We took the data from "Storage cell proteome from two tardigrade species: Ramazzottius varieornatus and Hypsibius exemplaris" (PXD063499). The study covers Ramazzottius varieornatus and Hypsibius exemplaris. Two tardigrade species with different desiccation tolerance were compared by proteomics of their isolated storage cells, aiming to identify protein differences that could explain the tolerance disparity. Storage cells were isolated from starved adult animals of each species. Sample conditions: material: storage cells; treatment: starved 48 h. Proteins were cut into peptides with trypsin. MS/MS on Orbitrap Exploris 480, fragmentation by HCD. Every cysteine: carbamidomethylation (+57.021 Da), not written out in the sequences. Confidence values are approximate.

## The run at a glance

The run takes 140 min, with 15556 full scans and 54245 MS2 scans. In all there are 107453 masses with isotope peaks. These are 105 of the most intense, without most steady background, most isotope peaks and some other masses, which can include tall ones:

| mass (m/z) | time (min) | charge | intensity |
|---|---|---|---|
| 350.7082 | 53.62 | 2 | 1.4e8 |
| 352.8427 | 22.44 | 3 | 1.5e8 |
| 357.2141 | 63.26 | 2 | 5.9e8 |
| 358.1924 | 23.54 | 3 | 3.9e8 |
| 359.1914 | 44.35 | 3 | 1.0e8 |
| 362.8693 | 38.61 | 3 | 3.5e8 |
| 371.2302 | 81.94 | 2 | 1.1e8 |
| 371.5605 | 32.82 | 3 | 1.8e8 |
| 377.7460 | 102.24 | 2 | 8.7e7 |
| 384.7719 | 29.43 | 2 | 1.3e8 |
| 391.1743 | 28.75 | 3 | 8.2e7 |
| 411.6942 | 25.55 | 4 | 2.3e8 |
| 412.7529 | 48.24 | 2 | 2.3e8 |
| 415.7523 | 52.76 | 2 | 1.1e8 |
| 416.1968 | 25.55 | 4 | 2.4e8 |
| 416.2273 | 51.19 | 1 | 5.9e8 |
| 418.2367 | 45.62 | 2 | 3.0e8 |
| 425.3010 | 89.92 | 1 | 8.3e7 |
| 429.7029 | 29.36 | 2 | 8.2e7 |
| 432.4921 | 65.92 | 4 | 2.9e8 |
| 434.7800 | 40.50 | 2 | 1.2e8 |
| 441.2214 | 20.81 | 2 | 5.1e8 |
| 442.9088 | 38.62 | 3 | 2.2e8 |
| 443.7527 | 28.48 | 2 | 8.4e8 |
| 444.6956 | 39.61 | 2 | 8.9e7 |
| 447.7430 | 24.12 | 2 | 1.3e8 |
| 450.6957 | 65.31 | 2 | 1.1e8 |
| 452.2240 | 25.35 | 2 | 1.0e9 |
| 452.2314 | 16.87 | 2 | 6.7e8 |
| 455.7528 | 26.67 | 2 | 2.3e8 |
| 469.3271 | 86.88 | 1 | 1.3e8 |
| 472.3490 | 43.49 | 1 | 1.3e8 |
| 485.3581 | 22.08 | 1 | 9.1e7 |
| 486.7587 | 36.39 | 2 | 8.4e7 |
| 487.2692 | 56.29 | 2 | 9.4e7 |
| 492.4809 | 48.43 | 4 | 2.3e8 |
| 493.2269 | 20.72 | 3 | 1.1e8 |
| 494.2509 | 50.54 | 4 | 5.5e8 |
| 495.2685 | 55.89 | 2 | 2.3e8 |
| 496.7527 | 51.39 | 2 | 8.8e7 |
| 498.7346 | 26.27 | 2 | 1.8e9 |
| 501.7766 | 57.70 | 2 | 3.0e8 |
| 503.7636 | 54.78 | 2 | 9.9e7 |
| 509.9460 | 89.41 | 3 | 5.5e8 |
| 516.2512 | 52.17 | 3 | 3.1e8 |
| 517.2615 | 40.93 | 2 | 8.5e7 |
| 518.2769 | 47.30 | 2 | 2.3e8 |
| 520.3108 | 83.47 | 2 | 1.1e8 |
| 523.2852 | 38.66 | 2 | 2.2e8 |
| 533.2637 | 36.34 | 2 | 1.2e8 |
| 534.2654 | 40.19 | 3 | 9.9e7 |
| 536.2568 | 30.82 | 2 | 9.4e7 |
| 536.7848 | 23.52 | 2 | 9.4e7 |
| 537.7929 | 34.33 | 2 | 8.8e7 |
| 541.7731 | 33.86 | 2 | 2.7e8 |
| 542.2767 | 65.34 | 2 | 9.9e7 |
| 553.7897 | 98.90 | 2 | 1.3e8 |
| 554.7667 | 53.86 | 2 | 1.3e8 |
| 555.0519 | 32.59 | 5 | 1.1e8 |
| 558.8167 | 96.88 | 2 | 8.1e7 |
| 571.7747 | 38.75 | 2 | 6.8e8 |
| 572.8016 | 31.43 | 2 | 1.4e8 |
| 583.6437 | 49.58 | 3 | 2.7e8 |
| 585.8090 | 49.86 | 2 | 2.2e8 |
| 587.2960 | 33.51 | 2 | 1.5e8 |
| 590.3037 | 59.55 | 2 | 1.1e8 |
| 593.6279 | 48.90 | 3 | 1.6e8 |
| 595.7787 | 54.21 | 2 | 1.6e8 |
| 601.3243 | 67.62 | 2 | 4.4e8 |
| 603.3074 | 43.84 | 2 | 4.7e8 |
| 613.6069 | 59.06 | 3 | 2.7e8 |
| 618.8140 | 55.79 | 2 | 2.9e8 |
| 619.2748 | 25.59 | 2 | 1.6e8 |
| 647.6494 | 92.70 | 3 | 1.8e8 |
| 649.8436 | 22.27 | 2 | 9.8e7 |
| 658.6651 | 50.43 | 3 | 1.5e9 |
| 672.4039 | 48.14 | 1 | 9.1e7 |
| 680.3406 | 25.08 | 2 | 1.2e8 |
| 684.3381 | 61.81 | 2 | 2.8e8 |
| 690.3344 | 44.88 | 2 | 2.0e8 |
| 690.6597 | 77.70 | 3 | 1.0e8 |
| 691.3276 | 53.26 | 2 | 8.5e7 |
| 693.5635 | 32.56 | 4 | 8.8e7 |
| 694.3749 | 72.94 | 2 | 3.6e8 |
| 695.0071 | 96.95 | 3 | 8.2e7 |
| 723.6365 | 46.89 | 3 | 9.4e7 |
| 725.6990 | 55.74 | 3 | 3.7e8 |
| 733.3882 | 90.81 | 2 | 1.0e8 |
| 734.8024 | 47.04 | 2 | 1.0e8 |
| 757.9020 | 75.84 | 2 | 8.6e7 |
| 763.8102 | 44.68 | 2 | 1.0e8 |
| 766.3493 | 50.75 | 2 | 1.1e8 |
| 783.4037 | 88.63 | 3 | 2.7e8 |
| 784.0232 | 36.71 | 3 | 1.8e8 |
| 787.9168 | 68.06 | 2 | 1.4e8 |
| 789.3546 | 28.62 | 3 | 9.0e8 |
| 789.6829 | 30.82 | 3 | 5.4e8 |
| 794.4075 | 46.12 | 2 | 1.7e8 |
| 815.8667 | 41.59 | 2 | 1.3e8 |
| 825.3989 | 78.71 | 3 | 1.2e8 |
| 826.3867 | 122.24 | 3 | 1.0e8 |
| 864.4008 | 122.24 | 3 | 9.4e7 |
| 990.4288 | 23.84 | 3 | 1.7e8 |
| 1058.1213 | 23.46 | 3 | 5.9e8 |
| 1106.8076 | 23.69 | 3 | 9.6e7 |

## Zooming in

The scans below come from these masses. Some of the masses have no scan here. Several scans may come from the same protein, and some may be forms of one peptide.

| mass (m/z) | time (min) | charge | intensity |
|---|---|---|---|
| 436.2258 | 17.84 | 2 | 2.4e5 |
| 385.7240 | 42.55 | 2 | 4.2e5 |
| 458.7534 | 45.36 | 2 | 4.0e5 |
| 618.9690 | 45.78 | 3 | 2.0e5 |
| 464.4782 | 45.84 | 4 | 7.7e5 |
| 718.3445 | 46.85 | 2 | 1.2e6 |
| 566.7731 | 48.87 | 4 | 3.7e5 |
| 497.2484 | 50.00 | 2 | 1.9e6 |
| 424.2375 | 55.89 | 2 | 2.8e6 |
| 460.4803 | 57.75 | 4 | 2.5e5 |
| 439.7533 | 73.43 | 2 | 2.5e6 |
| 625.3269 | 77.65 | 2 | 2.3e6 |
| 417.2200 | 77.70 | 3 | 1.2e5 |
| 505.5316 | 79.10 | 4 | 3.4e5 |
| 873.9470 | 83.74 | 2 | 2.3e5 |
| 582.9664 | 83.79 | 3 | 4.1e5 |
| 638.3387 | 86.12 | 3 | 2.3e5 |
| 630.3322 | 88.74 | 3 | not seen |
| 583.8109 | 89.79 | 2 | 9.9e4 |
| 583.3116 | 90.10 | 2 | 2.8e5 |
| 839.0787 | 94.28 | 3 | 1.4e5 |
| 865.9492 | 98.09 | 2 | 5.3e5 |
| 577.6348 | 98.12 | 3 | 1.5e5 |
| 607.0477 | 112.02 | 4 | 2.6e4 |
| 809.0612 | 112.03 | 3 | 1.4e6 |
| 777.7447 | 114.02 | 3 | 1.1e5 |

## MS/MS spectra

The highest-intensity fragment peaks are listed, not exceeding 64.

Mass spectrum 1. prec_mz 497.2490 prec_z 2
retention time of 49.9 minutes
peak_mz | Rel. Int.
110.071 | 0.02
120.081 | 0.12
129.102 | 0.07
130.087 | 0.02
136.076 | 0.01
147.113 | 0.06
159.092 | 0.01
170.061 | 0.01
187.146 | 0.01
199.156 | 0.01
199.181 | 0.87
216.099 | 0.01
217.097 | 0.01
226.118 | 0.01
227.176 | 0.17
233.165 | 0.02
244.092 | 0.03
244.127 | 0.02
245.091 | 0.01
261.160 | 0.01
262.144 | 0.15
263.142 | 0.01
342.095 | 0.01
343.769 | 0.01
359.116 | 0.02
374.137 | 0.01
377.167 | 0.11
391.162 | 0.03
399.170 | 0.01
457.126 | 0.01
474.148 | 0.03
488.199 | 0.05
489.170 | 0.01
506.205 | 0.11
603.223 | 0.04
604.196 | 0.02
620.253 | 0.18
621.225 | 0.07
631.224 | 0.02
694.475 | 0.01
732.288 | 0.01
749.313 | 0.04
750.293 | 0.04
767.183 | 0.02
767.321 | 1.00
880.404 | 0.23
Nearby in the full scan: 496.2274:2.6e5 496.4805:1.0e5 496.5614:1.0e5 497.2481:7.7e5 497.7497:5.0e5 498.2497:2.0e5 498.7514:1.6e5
Proposed sequence: IIFNEDDK
Posterior probability: 99%
Marked peaks: 147.113 is y1, 377.167 is y3, 506.205 is y4, 620.253 is y5, 767.321 is y6, 880.404 is y7, 227.176 is b2, 129.102 is y1-H2O, 130.087 is y1-NH3, 244.127 is y2-H2O, 488.199 is y4-H2O, 603.223 is y5-NH3, 749.313 is y6-H2O, 750.293 is y6-NH3, 199.181 is a2, 216.099 is internal NE-CO, 233.165 is internal IF-CO, 244.092 is internal NE, 261.160 is internal IF, 391.162 is internal FNE, 474.148 is internal NEDD, 120.081 is immonium F

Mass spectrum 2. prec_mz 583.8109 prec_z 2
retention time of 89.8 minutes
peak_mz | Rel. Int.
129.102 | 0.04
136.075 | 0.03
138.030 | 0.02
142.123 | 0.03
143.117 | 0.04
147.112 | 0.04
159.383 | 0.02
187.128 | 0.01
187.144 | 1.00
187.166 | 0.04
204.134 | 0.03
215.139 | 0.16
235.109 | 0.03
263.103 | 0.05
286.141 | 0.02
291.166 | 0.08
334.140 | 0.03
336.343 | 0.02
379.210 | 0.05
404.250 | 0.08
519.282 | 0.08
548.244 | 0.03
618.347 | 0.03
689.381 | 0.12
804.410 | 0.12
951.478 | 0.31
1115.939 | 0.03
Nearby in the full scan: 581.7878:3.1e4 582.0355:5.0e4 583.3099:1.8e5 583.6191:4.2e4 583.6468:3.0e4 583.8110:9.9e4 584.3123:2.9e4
Proposed sequence: TIFDAVDLSGK via the M+1 peak
Posterior probability: 99%
Marked peaks: 147.112 is y1, 204.134 is y2, 291.166 is y3, 404.250 is y4, 519.282 is y5, 618.347 is y6, 689.381 is y7, 804.410 is y8, 951.478 is y9, 215.139 is b2, 129.102 is y1-H2O, 187.144 is a2, 235.109 is internal FD-CO, 263.103 is internal FD, 286.141 is internal DAV, 334.140 is internal FDA

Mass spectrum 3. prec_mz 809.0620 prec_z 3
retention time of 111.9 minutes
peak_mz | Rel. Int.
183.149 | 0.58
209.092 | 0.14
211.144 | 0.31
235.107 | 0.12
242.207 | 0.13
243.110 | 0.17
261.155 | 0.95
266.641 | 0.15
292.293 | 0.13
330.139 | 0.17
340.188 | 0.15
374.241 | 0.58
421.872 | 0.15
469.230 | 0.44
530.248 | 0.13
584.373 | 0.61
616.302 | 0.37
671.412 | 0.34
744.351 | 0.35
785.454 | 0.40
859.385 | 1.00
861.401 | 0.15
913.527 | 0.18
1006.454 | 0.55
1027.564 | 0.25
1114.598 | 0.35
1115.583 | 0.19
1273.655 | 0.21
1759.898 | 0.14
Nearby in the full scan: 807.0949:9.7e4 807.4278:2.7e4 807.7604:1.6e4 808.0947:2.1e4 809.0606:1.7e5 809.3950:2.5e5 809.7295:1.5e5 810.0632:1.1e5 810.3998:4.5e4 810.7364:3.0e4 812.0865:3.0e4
Proposed sequence: PLEEFQDFFSASNQNSPIINK
Posterior probability: 99%
Marked peaks: 261.155 is y2, 374.241 is y3, 584.373 is y5, 671.412 is y6, 785.454 is y7, 913.527 is y8, 1027.564 is y9, 1114.598 is y10, 211.144 is b2, 340.188 is b3, 469.230 is b4, 616.302 is b5, 744.351 is b6, 859.385 is b7, 1006.454 is b8, 183.149 is a2, 235.107 is internal FS, 243.110 is internal NQ, 330.139 is internal SNQ

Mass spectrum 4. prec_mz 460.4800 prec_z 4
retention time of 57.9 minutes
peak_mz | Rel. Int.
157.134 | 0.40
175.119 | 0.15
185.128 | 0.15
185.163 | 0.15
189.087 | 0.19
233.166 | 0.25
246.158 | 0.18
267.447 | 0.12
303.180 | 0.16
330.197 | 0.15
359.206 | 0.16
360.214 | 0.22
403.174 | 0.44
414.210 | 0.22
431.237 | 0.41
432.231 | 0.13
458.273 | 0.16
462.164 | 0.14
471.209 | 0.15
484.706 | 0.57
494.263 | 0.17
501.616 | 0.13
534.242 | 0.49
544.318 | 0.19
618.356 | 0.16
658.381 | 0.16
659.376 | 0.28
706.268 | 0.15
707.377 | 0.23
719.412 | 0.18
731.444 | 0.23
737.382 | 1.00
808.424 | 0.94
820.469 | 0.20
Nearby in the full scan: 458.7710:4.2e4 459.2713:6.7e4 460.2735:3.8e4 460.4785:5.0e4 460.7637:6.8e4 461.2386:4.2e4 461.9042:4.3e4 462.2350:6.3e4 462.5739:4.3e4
Proposed sequence: ANHDMHVYVVELQQR
Posterior probability: 99%
Marked peaks: 175.119 is y1, 303.180 is y2, 431.237 is y3, 544.318 is y4, 706.268 is b6, 403.174 is b7++, 484.706 is b8++, 534.242 is b9++, 414.210 is y3-NH3

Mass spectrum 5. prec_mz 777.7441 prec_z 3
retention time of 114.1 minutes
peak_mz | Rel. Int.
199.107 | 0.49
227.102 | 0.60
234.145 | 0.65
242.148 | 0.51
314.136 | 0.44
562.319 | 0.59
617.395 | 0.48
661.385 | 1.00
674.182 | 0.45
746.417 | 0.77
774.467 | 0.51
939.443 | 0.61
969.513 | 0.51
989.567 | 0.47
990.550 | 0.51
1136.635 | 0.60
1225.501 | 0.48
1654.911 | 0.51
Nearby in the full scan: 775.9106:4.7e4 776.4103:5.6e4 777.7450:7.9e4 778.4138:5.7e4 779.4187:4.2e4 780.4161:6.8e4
Proposed sequence: QLVNQGLESPEFSQLVQSISK
Posterior probability: 90%
Marked peaks: 234.145 is y2, 562.319 is y5, 661.385 is y6, 774.467 is y7, 989.567 is y9, 1136.635 is y10, 242.148 is b2, 969.513 is b9, 199.107 is internal PE-CO, 227.102 is internal PE, 314.136 is internal ESP

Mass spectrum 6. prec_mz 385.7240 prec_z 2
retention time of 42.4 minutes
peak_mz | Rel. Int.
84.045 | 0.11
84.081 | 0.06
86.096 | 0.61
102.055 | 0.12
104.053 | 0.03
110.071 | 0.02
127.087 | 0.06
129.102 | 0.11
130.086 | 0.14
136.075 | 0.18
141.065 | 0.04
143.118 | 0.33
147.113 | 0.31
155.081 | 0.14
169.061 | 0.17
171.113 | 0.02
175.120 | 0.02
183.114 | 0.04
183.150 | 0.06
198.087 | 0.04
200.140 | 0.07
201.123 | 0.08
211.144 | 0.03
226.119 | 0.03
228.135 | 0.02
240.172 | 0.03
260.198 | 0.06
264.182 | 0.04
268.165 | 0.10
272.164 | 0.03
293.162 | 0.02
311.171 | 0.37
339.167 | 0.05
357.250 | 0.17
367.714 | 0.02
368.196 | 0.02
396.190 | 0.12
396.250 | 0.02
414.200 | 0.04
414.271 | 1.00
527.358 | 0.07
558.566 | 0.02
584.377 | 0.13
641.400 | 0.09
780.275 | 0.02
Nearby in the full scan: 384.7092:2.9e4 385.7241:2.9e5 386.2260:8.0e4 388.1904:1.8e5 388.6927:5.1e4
Proposed sequence: EGGIGPLK
Posterior probability: 99%
Marked peaks: 147.113 is y1, 260.198 is y2, 357.250 is y3, 414.271 is y4, 527.358 is y5, 264.182 is y5++, 584.377 is y6, 641.400 is y7, 414.200 is b5, 129.102 is y1-H2O, 130.086 is y1-NH3, 169.061 is b2-H2O, 339.167 is b4-H2O, 396.190 is b5-H2O, 102.055 is a1, 127.087 is internal GP-CO, 143.118 is internal GI-CO, 155.081 is internal GP, 171.113 is internal GI, 183.150 is internal PL-CO, 211.144 is internal PL, 228.135 is internal GGI, 268.165 is internal IGP, 84.045 is immonium E-H2O, 84.081 is immonium K-NH3, 86.096 is immonium L/I

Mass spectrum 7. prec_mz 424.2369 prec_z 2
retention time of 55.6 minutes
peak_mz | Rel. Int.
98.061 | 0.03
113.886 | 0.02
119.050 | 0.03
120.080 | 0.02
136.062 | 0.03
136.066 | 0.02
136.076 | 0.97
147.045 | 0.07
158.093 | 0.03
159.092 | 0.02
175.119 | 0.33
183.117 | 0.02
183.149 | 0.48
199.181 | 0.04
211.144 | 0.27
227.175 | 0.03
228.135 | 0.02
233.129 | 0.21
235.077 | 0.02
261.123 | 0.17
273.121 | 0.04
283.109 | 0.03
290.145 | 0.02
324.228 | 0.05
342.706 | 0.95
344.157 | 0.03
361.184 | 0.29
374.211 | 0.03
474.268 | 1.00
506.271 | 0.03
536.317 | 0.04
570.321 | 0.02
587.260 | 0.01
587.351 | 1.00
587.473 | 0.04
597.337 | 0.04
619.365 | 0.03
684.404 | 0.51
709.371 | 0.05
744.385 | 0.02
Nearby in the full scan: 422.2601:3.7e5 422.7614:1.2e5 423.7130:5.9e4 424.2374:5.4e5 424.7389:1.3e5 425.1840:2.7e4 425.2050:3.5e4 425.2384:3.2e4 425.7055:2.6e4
Proposed sequence: YPLLADR
Posterior probability: 99%
Marked peaks: 175.119 is y1, 290.145 is y2, 361.184 is y3, 474.268 is y4, 587.351 is y5, 684.404 is y6, 342.706 is y6++, 261.123 is b2, 374.211 is b3, 158.093 is y1-NH3, 273.121 is y2-NH3, 344.157 is y3-NH3, 570.321 is y5-NH3, 233.129 is a2, 183.149 is internal PL-CO, 199.181 is internal LL-CO, 211.144 is internal PL, 227.175 is internal LL, 324.228 is internal PLL, 136.076 is immonium Y

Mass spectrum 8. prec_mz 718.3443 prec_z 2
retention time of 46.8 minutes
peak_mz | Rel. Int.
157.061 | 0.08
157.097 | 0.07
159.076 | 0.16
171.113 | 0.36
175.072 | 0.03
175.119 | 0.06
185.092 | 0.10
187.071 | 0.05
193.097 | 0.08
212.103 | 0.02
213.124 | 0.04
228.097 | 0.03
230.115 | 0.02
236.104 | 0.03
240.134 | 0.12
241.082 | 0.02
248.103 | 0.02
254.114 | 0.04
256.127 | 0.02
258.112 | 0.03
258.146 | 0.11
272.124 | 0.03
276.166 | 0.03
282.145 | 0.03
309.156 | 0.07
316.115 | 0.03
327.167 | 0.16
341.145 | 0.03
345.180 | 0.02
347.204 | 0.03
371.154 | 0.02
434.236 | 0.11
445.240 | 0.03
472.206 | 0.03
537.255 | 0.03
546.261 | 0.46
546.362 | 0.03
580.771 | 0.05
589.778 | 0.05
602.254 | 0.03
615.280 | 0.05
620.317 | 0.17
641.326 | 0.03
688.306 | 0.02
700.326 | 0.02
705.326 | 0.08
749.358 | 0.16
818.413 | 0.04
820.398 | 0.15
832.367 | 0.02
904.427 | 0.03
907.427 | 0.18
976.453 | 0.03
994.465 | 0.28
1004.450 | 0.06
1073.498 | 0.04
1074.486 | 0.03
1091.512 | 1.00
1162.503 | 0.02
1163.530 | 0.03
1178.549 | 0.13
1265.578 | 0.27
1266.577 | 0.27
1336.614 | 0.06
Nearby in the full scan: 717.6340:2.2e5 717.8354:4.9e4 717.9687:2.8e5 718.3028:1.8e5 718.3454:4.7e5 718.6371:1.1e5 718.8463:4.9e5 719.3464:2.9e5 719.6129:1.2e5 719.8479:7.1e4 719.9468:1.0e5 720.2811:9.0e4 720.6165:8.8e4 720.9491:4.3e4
Proposed sequence: VASSPSSAEWSATR
Posterior probability: 99%
Marked peaks: 175.119 is y1, 276.166 is y2, 347.204 is y3, 434.236 is y4, 620.317 is y5, 749.358 is y6, 820.398 is y7, 907.427 is y8, 994.465 is y9, 1091.512 is y10, 546.261 is y10++, 1178.549 is y11, 589.778 is y11++, 1265.578 is y12, 1336.614 is y13, 171.113 is b2, 258.146 is b3, 345.180 is b4, 976.453 is y9-H2O, 1073.498 is y10-H2O, 1074.486 is y10-NH3, 537.255 is y10-H2O++, 580.771 is y11-H2O++, 240.134 is b3-H2O, 327.167 is b4-H2O, 157.061 is internal SS-H2O, 157.097 is internal SP-CO, 159.076 is internal AS, 175.072 is internal SS, 185.092 is internal SP, 254.114 is internal SSP-H2O, 272.124 is internal SSP, 472.206 is internal PSSAE, 1266.577 is y12 iso1

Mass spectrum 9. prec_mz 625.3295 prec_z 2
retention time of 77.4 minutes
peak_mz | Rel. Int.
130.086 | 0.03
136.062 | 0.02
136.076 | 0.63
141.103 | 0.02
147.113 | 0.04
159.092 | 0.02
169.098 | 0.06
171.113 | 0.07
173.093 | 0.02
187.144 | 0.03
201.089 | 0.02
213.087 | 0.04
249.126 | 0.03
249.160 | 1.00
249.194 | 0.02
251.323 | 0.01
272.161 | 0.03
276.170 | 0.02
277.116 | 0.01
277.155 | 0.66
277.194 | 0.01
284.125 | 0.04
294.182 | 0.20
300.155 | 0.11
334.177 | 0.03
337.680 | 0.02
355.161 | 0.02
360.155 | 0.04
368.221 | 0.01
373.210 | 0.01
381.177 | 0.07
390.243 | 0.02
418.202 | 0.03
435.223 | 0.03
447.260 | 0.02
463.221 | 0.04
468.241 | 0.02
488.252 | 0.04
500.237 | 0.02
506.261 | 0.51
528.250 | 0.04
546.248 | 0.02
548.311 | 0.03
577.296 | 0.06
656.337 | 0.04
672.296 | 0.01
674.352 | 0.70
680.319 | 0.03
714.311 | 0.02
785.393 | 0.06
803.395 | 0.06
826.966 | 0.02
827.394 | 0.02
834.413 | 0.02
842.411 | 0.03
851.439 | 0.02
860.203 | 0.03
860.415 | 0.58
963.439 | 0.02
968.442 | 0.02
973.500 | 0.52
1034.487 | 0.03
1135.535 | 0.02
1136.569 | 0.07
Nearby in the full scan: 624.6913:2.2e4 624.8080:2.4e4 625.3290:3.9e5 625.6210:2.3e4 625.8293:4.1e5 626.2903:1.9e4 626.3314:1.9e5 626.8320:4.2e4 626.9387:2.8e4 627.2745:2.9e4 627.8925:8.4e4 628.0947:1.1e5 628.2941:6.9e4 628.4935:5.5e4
Proposed sequence: LYIGEPAPDFK
Posterior probability: 99%
Marked peaks: 147.113 is y1, 294.182 is y2, 506.261 is y4, 577.296 is y5, 674.352 is y6, 337.680 is y6++, 803.395 is y7, 860.415 is y8, 973.500 is y9, 1136.569 is y10, 277.155 is b2, 390.243 is b3, 447.260 is b4, 130.086 is y1-NH3, 276.170 is y2-H2O, 488.252 is y4-H2O, 656.337 is y6-H2O, 842.411 is y8-H2O, 249.160 is a2, 141.103 is internal PA-CO, 169.098 is internal PA, 171.113 is internal IG, 213.087 is internal PD, 284.125 is internal GEP, 300.155 is internal IGE, 334.177 is internal YIG, 355.161 is internal GEPA, 360.155 is internal PDF, 381.177 is internal PAPD, 463.221 is internal YIGE, 528.250 is internal PAPDF, 136.076 is immonium Y

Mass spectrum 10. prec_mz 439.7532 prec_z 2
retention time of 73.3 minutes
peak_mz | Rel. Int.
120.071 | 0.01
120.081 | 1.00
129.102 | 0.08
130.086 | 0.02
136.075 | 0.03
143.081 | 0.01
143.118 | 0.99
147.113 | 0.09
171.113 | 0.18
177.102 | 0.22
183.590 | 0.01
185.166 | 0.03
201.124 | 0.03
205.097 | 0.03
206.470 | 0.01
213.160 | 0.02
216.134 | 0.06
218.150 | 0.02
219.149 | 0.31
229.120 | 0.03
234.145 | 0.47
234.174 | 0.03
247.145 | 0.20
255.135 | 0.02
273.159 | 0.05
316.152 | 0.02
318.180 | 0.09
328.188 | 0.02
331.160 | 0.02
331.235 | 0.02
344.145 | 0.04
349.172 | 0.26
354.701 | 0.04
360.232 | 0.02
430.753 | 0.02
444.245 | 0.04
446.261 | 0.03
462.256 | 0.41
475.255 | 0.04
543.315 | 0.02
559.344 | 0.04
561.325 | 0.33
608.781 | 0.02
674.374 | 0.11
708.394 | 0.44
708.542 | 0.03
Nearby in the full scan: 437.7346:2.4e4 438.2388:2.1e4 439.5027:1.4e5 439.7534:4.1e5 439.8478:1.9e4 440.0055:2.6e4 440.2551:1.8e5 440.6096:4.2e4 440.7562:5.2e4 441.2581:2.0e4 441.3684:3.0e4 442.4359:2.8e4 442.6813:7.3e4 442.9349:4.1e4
Proposed sequence: GLFVIDSK
Posterior probability: 99%
Marked peaks: 147.113 is y1, 234.145 is y2, 349.172 is y3, 462.256 is y4, 561.325 is y5, 708.394 is y6, 354.701 is y6++, 171.113 is b2, 318.180 is b3, 129.102 is y1-H2O, 130.086 is y1-NH3, 216.134 is y2-H2O, 331.160 is y3-H2O, 444.245 is y4-H2O, 543.315 is y5-H2O, 143.118 is a2, 430.753 is prec-H2O++, 185.166 is internal VI-CO, 201.124 is internal ID-CO, 213.160 is internal VI, 219.149 is internal FV-CO, 229.120 is internal ID, 247.145 is internal FV, 316.152 is internal IDS, 328.188 is internal VID, 475.255 is internal FVID, 120.081 is immonium F

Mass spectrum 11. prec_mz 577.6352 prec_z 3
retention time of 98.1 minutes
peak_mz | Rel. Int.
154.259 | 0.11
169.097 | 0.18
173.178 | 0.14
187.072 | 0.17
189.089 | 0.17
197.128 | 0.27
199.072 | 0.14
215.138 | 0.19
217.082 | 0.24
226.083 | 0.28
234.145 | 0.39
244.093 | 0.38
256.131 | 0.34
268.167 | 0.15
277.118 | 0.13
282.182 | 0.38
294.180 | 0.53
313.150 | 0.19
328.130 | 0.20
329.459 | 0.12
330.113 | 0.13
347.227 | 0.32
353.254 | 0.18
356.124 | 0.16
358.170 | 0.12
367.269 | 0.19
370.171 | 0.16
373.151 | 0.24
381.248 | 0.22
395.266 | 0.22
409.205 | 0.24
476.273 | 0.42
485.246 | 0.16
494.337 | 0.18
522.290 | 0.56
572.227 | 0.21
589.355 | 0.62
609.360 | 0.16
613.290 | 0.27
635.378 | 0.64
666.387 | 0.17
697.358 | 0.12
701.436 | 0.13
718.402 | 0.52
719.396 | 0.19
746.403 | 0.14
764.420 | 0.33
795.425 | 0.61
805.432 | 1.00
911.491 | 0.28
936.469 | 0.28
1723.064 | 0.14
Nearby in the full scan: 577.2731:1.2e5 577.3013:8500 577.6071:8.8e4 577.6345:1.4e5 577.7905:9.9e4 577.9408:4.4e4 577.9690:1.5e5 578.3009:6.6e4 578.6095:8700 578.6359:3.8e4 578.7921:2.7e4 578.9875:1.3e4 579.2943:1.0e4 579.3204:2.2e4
Proposed sequence: VPALIDGEMSEIELSK
Posterior probability: 99%
Marked peaks: 234.145 is y2, 347.227 is y3, 476.273 is y4, 589.355 is y5, 718.402 is y6, 805.432 is y7, 936.469 is y8, 197.128 is b2, 268.167 is b3, 381.248 is b4, 494.337 is b5, 609.360 is b6, 666.387 is b7, 795.425 is b8, 353.254 is a4, 282.182 is internal PAL, 395.266 is internal PALI
Further peaks fit a co-eluting peptide: ENFEILDFK [z=2] - 244.093 is b2, 294.180 is y2, 409.205 is y3, 522.290 is y4, 635.378 is y5, 764.420 is y6, 911.491 is y7

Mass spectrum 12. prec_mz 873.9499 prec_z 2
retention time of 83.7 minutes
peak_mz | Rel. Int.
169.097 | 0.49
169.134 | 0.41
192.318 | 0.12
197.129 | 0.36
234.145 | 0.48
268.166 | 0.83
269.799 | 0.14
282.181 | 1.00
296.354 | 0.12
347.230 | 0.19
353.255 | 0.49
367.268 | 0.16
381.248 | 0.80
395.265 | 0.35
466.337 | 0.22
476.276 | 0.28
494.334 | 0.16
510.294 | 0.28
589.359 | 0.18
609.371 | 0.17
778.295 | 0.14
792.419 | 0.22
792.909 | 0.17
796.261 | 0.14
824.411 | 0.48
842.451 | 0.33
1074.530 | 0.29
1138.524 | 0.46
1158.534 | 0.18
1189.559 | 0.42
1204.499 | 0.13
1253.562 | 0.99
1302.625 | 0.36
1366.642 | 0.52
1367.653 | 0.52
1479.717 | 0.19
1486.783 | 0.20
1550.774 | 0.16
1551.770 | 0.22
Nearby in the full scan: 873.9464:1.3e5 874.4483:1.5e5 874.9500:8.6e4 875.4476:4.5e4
Relative to scan 11, this peptide measures about 16.00 Da heavier. Shared peaks include that scan's b3, b4, b5, b6, y2, y3, y4 and y5.
Proposed sequence: VPALIDGEM[Oxidation]SEIELSK
Posterior probability: 99%
Marked peaks: 234.145 is y2, 347.230 is y3, 476.276 is y4, 589.359 is y5, 1138.524 is y10, 1253.562 is y11, 1366.642 is y12, 1479.717 is y13, 1550.774 is y14, 824.411 is y15++, 197.129 is b2, 268.166 is b3, 381.248 is b4, 494.334 is b5, 609.371 is b6, 1158.534 is b11, 1074.530 is y10-CH4SO, 1189.559 is y11-CH4SO, 169.134 is a2, 353.255 is a4, 466.337 is a5, 169.097 is internal PA, 282.181 is internal PAL, 395.265 is internal PALI, 510.294 is internal PALID, 1367.653 is y12 iso1, 1551.770 is y14 iso1

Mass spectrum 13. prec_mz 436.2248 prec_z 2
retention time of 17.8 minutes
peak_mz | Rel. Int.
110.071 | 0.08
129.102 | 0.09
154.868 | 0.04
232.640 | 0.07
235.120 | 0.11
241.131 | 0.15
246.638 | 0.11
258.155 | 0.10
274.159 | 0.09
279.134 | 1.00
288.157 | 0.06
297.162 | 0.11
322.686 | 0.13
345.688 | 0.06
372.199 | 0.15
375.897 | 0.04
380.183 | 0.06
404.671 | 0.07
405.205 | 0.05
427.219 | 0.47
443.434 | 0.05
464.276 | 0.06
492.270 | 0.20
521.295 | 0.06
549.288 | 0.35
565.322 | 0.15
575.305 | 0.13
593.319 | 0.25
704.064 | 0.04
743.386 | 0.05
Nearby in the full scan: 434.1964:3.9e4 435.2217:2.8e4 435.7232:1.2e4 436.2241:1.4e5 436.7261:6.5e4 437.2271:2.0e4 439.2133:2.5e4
Proposed sequence: TRPHTPY
Posterior probability: 90%
Marked peaks: 279.134 is y2, 380.183 is y3, 258.155 is b2, 492.270 is b4, 246.638 is b4++, 593.319 is b5, 297.162 is b5++, 345.688 is b6++, 241.131 is b2-NH3, 575.305 is b5-H2O, 288.157 is b5-H2O++, 464.276 is a4, 565.322 is a5, 427.219 is prec-H2O++, 235.120 is internal PH, 110.071 is immonium H

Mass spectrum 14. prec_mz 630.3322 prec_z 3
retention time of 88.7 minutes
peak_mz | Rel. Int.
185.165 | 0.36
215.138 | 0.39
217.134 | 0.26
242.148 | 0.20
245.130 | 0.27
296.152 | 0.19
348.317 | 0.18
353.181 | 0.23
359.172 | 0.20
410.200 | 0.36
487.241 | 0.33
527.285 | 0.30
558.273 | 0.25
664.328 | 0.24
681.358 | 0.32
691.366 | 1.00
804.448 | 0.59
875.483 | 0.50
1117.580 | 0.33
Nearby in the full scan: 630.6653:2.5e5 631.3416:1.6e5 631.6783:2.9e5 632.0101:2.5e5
Proposed sequence: ELQGVPFGGQALSQESLK via the M+1 peak
Posterior probability: 90%
Marked peaks: 691.366 is y6, 804.448 is y7, 875.483 is y8, 1117.580 is y11, 681.358 is y13++, 527.285 is b5, 353.181 is b3-H2O, 410.200 is b4-H2O, 215.138 is a2, 217.134 is internal PF-CO, 242.148 is internal LQ, 245.130 is internal PF, 359.172 is internal PFGG, 558.273 is internal PFGGQA

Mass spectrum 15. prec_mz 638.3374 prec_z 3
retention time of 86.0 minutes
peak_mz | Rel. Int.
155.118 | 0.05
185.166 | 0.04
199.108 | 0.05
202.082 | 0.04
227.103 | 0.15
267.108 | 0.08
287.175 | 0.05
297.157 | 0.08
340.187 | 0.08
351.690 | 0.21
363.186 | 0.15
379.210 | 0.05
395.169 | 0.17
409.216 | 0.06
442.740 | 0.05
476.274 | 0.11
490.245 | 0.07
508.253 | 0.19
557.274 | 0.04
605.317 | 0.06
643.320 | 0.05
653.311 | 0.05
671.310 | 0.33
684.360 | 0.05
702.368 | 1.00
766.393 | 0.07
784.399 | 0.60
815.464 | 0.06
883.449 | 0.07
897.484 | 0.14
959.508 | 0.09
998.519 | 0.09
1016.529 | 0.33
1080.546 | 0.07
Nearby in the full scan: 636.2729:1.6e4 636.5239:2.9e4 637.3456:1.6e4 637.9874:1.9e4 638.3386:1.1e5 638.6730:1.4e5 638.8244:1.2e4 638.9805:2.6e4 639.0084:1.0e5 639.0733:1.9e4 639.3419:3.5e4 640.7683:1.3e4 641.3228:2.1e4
Proposed sequence: EHQIYLIGGSIPEISEK
Posterior probability: 99%
Marked peaks: 363.186 is y3, 476.274 is y4, 605.317 is y5, 702.368 is y6, 351.690 is y6++, 959.508 is y9, 1016.529 is y10, 267.108 is b2, 395.169 is b3, 508.253 is b4, 671.310 is b5, 784.399 is b6, 897.484 is b7, 684.360 is y6-H2O, 442.740 is y8-H2O++, 998.519 is y10-H2O, 490.245 is b4-H2O, 653.311 is b5-H2O, 766.393 is b6-H2O, 1080.546 is b10-H2O, 643.320 is a5, 199.108 is internal PE-CO, 202.082 is internal GGS, 227.103 is internal PE, 340.187 is internal IPE, 379.210 is internal HQI

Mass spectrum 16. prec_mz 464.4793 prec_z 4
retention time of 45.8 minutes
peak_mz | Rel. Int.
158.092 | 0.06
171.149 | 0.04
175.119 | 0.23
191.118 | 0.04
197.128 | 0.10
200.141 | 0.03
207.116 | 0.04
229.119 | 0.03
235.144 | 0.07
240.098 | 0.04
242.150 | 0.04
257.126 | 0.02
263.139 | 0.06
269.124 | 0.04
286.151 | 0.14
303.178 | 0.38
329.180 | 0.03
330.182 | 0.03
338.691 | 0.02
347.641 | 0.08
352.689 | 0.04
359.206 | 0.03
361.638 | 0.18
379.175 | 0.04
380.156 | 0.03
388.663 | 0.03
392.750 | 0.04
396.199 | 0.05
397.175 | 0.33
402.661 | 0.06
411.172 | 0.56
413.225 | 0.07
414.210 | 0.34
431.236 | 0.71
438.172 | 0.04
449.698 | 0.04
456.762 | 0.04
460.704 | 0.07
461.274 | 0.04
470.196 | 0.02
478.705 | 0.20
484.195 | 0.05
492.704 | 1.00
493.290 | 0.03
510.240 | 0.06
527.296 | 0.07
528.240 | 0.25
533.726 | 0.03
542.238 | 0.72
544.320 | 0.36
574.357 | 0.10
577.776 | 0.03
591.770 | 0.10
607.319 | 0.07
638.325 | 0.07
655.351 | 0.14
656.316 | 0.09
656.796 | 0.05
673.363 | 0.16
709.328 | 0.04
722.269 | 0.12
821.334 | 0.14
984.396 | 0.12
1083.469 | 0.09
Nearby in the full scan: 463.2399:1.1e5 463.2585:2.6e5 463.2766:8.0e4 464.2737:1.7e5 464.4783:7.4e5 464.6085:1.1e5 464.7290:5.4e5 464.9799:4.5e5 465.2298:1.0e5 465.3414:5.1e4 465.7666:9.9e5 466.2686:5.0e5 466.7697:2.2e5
Compared with scan 4, the neutral mass is about 16.00 Da heavier. Shared peaks include scan 4's y1, y2, y3 and y4. Shifted by that mass, divided by the ion's charge: that scan's b6 to 722.269, b7++ to 411.172, b8++ to 492.704, b9++ to 542.238.
Proposed sequence: ANHDM[Oxidation]HVYVVELQQR
Posterior probability: 99%
Marked peaks: 175.119 is y1, 303.178 is y2, 431.236 is y3, 544.320 is y4, 673.363 is y5, 438.172 is b4, 722.269 is b6, 361.638 is b6++, 821.334 is b7, 411.172 is b7++, 984.396 is b8, 492.704 is b8++, 1083.469 is b9, 542.238 is b9++, 591.770 is b10++, 286.151 is y2-NH3, 413.225 is y3-H2O, 414.210 is y3-NH3, 527.296 is y4-NH3, 655.351 is y5-H2O, 402.661 is b7-NH3++, 484.195 is b8-NH3++, 533.726 is b9-NH3++, 158.092 is a2, 229.119 is internal VE, 235.144 is internal VY-CO, 242.150 is internal LQ, 257.126 is internal QQ, 263.139 is internal VY, 461.274 is internal VYVV

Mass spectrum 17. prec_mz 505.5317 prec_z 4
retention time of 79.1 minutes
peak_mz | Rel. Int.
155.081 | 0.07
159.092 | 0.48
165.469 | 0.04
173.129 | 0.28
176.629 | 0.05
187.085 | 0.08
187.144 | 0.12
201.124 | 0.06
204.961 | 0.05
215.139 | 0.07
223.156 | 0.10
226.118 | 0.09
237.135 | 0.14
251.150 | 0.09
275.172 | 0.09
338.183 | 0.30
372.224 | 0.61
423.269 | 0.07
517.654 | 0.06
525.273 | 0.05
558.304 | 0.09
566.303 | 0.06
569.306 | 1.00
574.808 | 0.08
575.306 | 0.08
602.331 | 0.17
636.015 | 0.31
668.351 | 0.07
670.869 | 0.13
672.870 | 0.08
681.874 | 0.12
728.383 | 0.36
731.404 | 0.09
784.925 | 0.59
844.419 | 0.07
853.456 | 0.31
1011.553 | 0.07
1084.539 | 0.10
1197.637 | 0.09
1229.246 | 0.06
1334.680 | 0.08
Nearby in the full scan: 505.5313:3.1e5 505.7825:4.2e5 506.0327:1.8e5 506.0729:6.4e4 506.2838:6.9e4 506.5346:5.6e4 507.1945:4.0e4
Proposed sequence: ITVHLDTDRPLTVWPGAK
Posterior probability: 99%
Marked peaks: 275.172 is y3, 372.224 is y4, 558.304 is y5, 670.869 is y12++, 728.383 is y13++, 784.925 is y14++, 853.456 is y15++, 569.306 is y15+++, 602.331 is y16+++, 636.015 is y17+++, 215.139 is b2, 574.808 is b10++, 681.874 is b12++, 731.404 is b13++, 201.124 is y2-NH3, 672.870 is b12-H2O++, 187.144 is a2, 155.081 is internal PG, 223.156 is internal HL-CO, 226.118 is internal PGA, 237.135 is internal VH, 251.150 is internal HL, 338.183 is internal TVH, 159.092 is immonium W, 575.306 is b10++ iso1

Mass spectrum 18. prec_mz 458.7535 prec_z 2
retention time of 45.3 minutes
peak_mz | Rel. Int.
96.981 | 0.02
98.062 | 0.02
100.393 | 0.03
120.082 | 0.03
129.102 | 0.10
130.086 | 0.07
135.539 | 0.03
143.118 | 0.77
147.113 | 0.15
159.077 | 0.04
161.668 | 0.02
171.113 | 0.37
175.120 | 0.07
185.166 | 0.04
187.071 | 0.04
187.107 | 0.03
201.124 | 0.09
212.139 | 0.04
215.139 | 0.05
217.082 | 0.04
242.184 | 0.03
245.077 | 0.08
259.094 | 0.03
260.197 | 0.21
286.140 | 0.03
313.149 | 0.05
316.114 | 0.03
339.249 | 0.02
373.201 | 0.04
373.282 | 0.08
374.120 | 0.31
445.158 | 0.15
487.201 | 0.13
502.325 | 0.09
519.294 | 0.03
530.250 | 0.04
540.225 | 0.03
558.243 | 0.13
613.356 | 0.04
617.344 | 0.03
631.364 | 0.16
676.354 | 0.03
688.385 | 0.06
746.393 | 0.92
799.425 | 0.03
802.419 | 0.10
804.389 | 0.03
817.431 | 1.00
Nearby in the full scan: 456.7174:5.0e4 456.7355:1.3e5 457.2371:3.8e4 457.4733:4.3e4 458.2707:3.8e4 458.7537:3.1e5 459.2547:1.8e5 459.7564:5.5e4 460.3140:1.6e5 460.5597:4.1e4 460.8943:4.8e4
Proposed sequence: VADEEILK
Posterior probability: 99%
Marked peaks: 147.113 is y1, 260.197 is y2, 373.282 is y3, 502.325 is y4, 631.364 is y5, 746.393 is y6, 817.431 is y7, 171.113 is b2, 286.140 is b3, 129.102 is y1-H2O, 130.086 is y1-NH3, 242.184 is y2-H2O, 613.356 is y5-H2O, 799.425 is y7-H2O, 143.118 is a2, 159.077 is internal AD-CO, 187.071 is internal AD, 217.082 is internal DE-CO, 245.077 is internal DE, 259.094 is internal EE, 316.114 is internal ADE, 374.120 is internal DEE, 445.158 is internal ADEE, 487.201 is internal DEEI

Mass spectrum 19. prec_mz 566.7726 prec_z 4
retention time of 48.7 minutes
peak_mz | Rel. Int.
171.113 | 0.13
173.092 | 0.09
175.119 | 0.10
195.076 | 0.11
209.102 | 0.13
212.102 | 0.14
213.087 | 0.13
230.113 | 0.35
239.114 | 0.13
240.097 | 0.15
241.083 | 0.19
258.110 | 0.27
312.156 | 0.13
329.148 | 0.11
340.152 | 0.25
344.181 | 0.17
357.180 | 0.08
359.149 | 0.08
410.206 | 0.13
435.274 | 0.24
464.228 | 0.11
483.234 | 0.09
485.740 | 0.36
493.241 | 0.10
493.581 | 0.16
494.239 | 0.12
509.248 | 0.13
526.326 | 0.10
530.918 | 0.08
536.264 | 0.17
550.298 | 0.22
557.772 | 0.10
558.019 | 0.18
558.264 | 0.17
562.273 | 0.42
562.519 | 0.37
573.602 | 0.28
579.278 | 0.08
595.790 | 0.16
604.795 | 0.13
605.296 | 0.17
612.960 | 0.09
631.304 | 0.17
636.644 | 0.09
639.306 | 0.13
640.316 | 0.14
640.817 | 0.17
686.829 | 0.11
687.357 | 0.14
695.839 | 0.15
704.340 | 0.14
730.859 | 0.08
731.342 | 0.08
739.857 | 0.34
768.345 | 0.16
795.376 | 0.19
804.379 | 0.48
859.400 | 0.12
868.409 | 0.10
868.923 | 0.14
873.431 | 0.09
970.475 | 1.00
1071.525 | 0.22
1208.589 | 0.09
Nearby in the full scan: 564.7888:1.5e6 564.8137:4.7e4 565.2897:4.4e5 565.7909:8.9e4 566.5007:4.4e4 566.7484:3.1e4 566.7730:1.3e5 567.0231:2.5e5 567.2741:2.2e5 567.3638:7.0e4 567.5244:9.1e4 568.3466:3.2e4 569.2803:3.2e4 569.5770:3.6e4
Proposed sequence: QEVATQEAQAHTPGEHDFIR
Posterior probability: 99%
Marked peaks: 175.119 is y1, 435.274 is y3, 550.298 is y4, 687.357 is y5, 344.181 is y5++, 873.431 is y7, 970.475 is y8, 485.740 is y8++, 1071.525 is y9, 536.264 is y9++, 1208.589 is y10, 604.795 is y10++, 640.316 is y11++, 704.340 is y12++, 739.857 is y13++, 493.581 is y13+++, 804.379 is y14++, 868.409 is y15++, 579.278 is y15+++, 612.960 is y16+++, 636.644 is y17+++, 258.110 is b2, 357.180 is b3, 595.790 is y10-H2O++, 631.304 is y11-H2O++, 695.839 is y12-NH3++, 730.859 is y13-H2O++, 731.342 is y13-NH3++, 795.376 is y14-H2O++, 859.400 is y15-H2O++, 240.097 is b2-H2O, 241.083 is b2-NH3, 340.152 is b3-NH3, 410.206 is b4-H2O, 639.306 is b6-H2O, 768.345 is b7-H2O, 230.113 is a2, 562.273 is prec-H2O++++, 562.519 is prec-NH3++++, 171.113 is internal VA, 173.092 is internal AT, 209.102 is internal AH, 239.114 is internal HT, 329.148 is internal QEA, 605.296 is y10++ iso1, 640.817 is y11++ iso1

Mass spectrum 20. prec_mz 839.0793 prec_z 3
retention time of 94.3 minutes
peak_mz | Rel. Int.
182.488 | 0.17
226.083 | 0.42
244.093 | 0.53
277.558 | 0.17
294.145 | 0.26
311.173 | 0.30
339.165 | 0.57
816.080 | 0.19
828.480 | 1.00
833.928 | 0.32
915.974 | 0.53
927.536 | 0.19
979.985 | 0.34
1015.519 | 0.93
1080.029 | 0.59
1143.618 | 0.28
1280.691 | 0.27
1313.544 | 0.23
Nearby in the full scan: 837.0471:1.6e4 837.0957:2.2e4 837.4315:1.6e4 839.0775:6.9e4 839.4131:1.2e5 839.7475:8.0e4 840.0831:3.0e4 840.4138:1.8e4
Proposed sequence: ENLEAEYSGIEHESVPGVVESLK
Posterior probability: 90%
Marked peaks: 828.480 is y8, 927.536 is y9, 1143.618 is y11, 1280.691 is y12, 833.928 is y16++, 979.985 is y18++, 1015.519 is y19++, 1080.029 is y20++, 244.093 is b2, 226.083 is b2-H2O, 339.165 is b3-H2O

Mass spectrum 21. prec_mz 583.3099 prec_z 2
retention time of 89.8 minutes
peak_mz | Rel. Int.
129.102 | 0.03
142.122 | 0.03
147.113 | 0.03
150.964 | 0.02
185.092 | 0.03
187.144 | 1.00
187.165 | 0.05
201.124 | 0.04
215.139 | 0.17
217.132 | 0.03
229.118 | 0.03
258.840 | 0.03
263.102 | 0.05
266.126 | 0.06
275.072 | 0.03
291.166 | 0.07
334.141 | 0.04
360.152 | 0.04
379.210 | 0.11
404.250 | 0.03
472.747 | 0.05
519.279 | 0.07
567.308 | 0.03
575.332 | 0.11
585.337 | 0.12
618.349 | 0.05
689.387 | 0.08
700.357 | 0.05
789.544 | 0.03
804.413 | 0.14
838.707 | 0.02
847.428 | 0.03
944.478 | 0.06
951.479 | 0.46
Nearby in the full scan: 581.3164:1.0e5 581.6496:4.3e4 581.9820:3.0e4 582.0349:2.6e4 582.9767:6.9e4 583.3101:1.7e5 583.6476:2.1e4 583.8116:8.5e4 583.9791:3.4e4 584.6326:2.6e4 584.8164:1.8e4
Proposed sequence: TIFDAVDLSGK
Posterior probability: 99%
Marked peaks: 147.113 is y1, 291.166 is y3, 404.250 is y4, 519.279 is y5, 618.349 is y6, 689.387 is y7, 804.413 is y8, 951.479 is y9, 215.139 is b2, 129.102 is y1-H2O, 944.478 is b9-H2O, 187.144 is a2, 201.124 is internal LS, 229.118 is internal DL, 263.102 is internal FD, 334.141 is internal FDA

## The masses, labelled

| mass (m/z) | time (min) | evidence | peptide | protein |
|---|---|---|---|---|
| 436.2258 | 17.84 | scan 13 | TRPHTPY | GST C-terminal domain-containing protein (A0A1D1VX02) |
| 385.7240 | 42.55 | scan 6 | EGGIGPLK | thioredoxin-dependent peroxiredoxin (A0A1D1UUS9) |
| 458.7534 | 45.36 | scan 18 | VADEEILK | FAM98A (A0A1D1VDZ2) |
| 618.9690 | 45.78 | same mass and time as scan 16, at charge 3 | ANHDM[Oxidation]HVYVVELQQR | ZP domain-containing protein (A0A1D1VK81) |
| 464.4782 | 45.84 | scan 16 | ANHDM[Oxidation]HVYVVELQQR | ZP domain-containing protein (A0A1D1VK81) |
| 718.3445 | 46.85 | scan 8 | VASSPSSAEWSATR | ZP domain-containing protein (A0A1D1VK81) |
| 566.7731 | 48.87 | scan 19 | QEVATQEAQAHTPGEHDFIR | ZP domain-containing protein (A0A1D1VK81) |
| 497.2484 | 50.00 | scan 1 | IIFNEDDK | GST C-terminal domain-containing protein (A0A1D1VX02) |
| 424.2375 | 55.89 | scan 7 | YPLLADR | thioredoxin-dependent peroxiredoxin (A0A1D1UUS9) |
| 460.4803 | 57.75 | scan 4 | ANHDMHVYVVELQQR | ZP domain-containing protein (A0A1D1VK81) |
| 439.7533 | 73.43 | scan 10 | GLFVIDSK | thioredoxin-dependent peroxiredoxin (A0A1D1UUS9) |
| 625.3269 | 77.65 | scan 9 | LYIGEPAPDFK | thioredoxin-dependent peroxiredoxin (A0A1D1UUS9) |
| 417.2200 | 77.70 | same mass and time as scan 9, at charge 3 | LYIGEPAPDFK | thioredoxin-dependent peroxiredoxin (A0A1D1UUS9) |
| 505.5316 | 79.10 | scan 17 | ITVHLDTDRPLTVWPGAK | ZP domain-containing protein (A0A1D1VK81) |
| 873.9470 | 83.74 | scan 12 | VPALIDGEM[Oxidation]SEIELSK | thioredoxin-dependent peroxiredoxin (A0A1D1UUS9) |
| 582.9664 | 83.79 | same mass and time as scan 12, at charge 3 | VPALIDGEM[Oxidation]SEIELSK | thioredoxin-dependent peroxiredoxin (A0A1D1UUS9) |
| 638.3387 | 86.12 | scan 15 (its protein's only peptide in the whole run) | EHQIYLIGGSIPEISEK | omega-amidase (A0A1D1VXL6) (rests on one peptide) |
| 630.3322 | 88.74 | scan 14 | ELQGVPFGGQALSQESLK via the M+1 peak | FAM98A (A0A1D1VDZ2) |
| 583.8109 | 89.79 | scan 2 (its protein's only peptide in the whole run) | TIFDAVDLSGK via the M+1 peak | Anamorsin homolog (A0A1D1VTW4) (rests on one peptide) |
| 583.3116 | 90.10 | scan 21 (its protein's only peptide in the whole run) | TIFDAVDLSGK | Anamorsin homolog (A0A1D1VTW4) (rests on one peptide) |
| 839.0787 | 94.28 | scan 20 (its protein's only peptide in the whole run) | ENLEAEYSGIEHESVPGVVESLK | Isocitrate dehydrogenase [NAD] subunit, mitochondrial (A0A1D1UUK9) (rests on one peptide) |
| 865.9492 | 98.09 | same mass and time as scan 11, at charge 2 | VPALIDGEMSEIELSK | thioredoxin-dependent peroxiredoxin (A0A1D1UUS9) |
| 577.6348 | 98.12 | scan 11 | VPALIDGEMSEIELSK | thioredoxin-dependent peroxiredoxin (A0A1D1UUS9) |
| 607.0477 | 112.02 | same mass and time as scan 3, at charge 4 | PLEEFQDFFSASNQNSPIINK | ZP domain-containing protein (A0A1D1VK81) |
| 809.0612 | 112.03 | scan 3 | PLEEFQDFFSASNQNSPIINK | ZP domain-containing protein (A0A1D1VK81) |
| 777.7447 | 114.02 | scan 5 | QLVNQGLESPEFSQLVQSISK | FAM98A (A0A1D1VDZ2) |

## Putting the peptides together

- Scans 1 and 13: 2 peptides of GST C-terminal domain-containing protein (RvY_15018-1, A0A1D1VX02). These scans cover residues 68-75 and 165-171 of its 171 residues.
- Scans 3, 4, 8, 16, 17 and 19: 5 peptides of ZP domain-containing protein (RvY_12633, A0A1D1VK81). These scans cover residues 32-66, 97-135 and 181-194 of its 233 residues.
- Scans 5, 14 and 18: 3 peptides of FAM98A (RvY_08129-1, A0A1D1VDZ2). These scans cover residues 2-48 of its 387 residues.
- Scans 6, 7, 9, 10, 11 and 12: 5 peptides of thioredoxin-dependent peroxiredoxin (RvY_05376-1, A0A1D1UUS9). These scans cover residues 8-34, 96-110 and 131-138 of its 204 residues.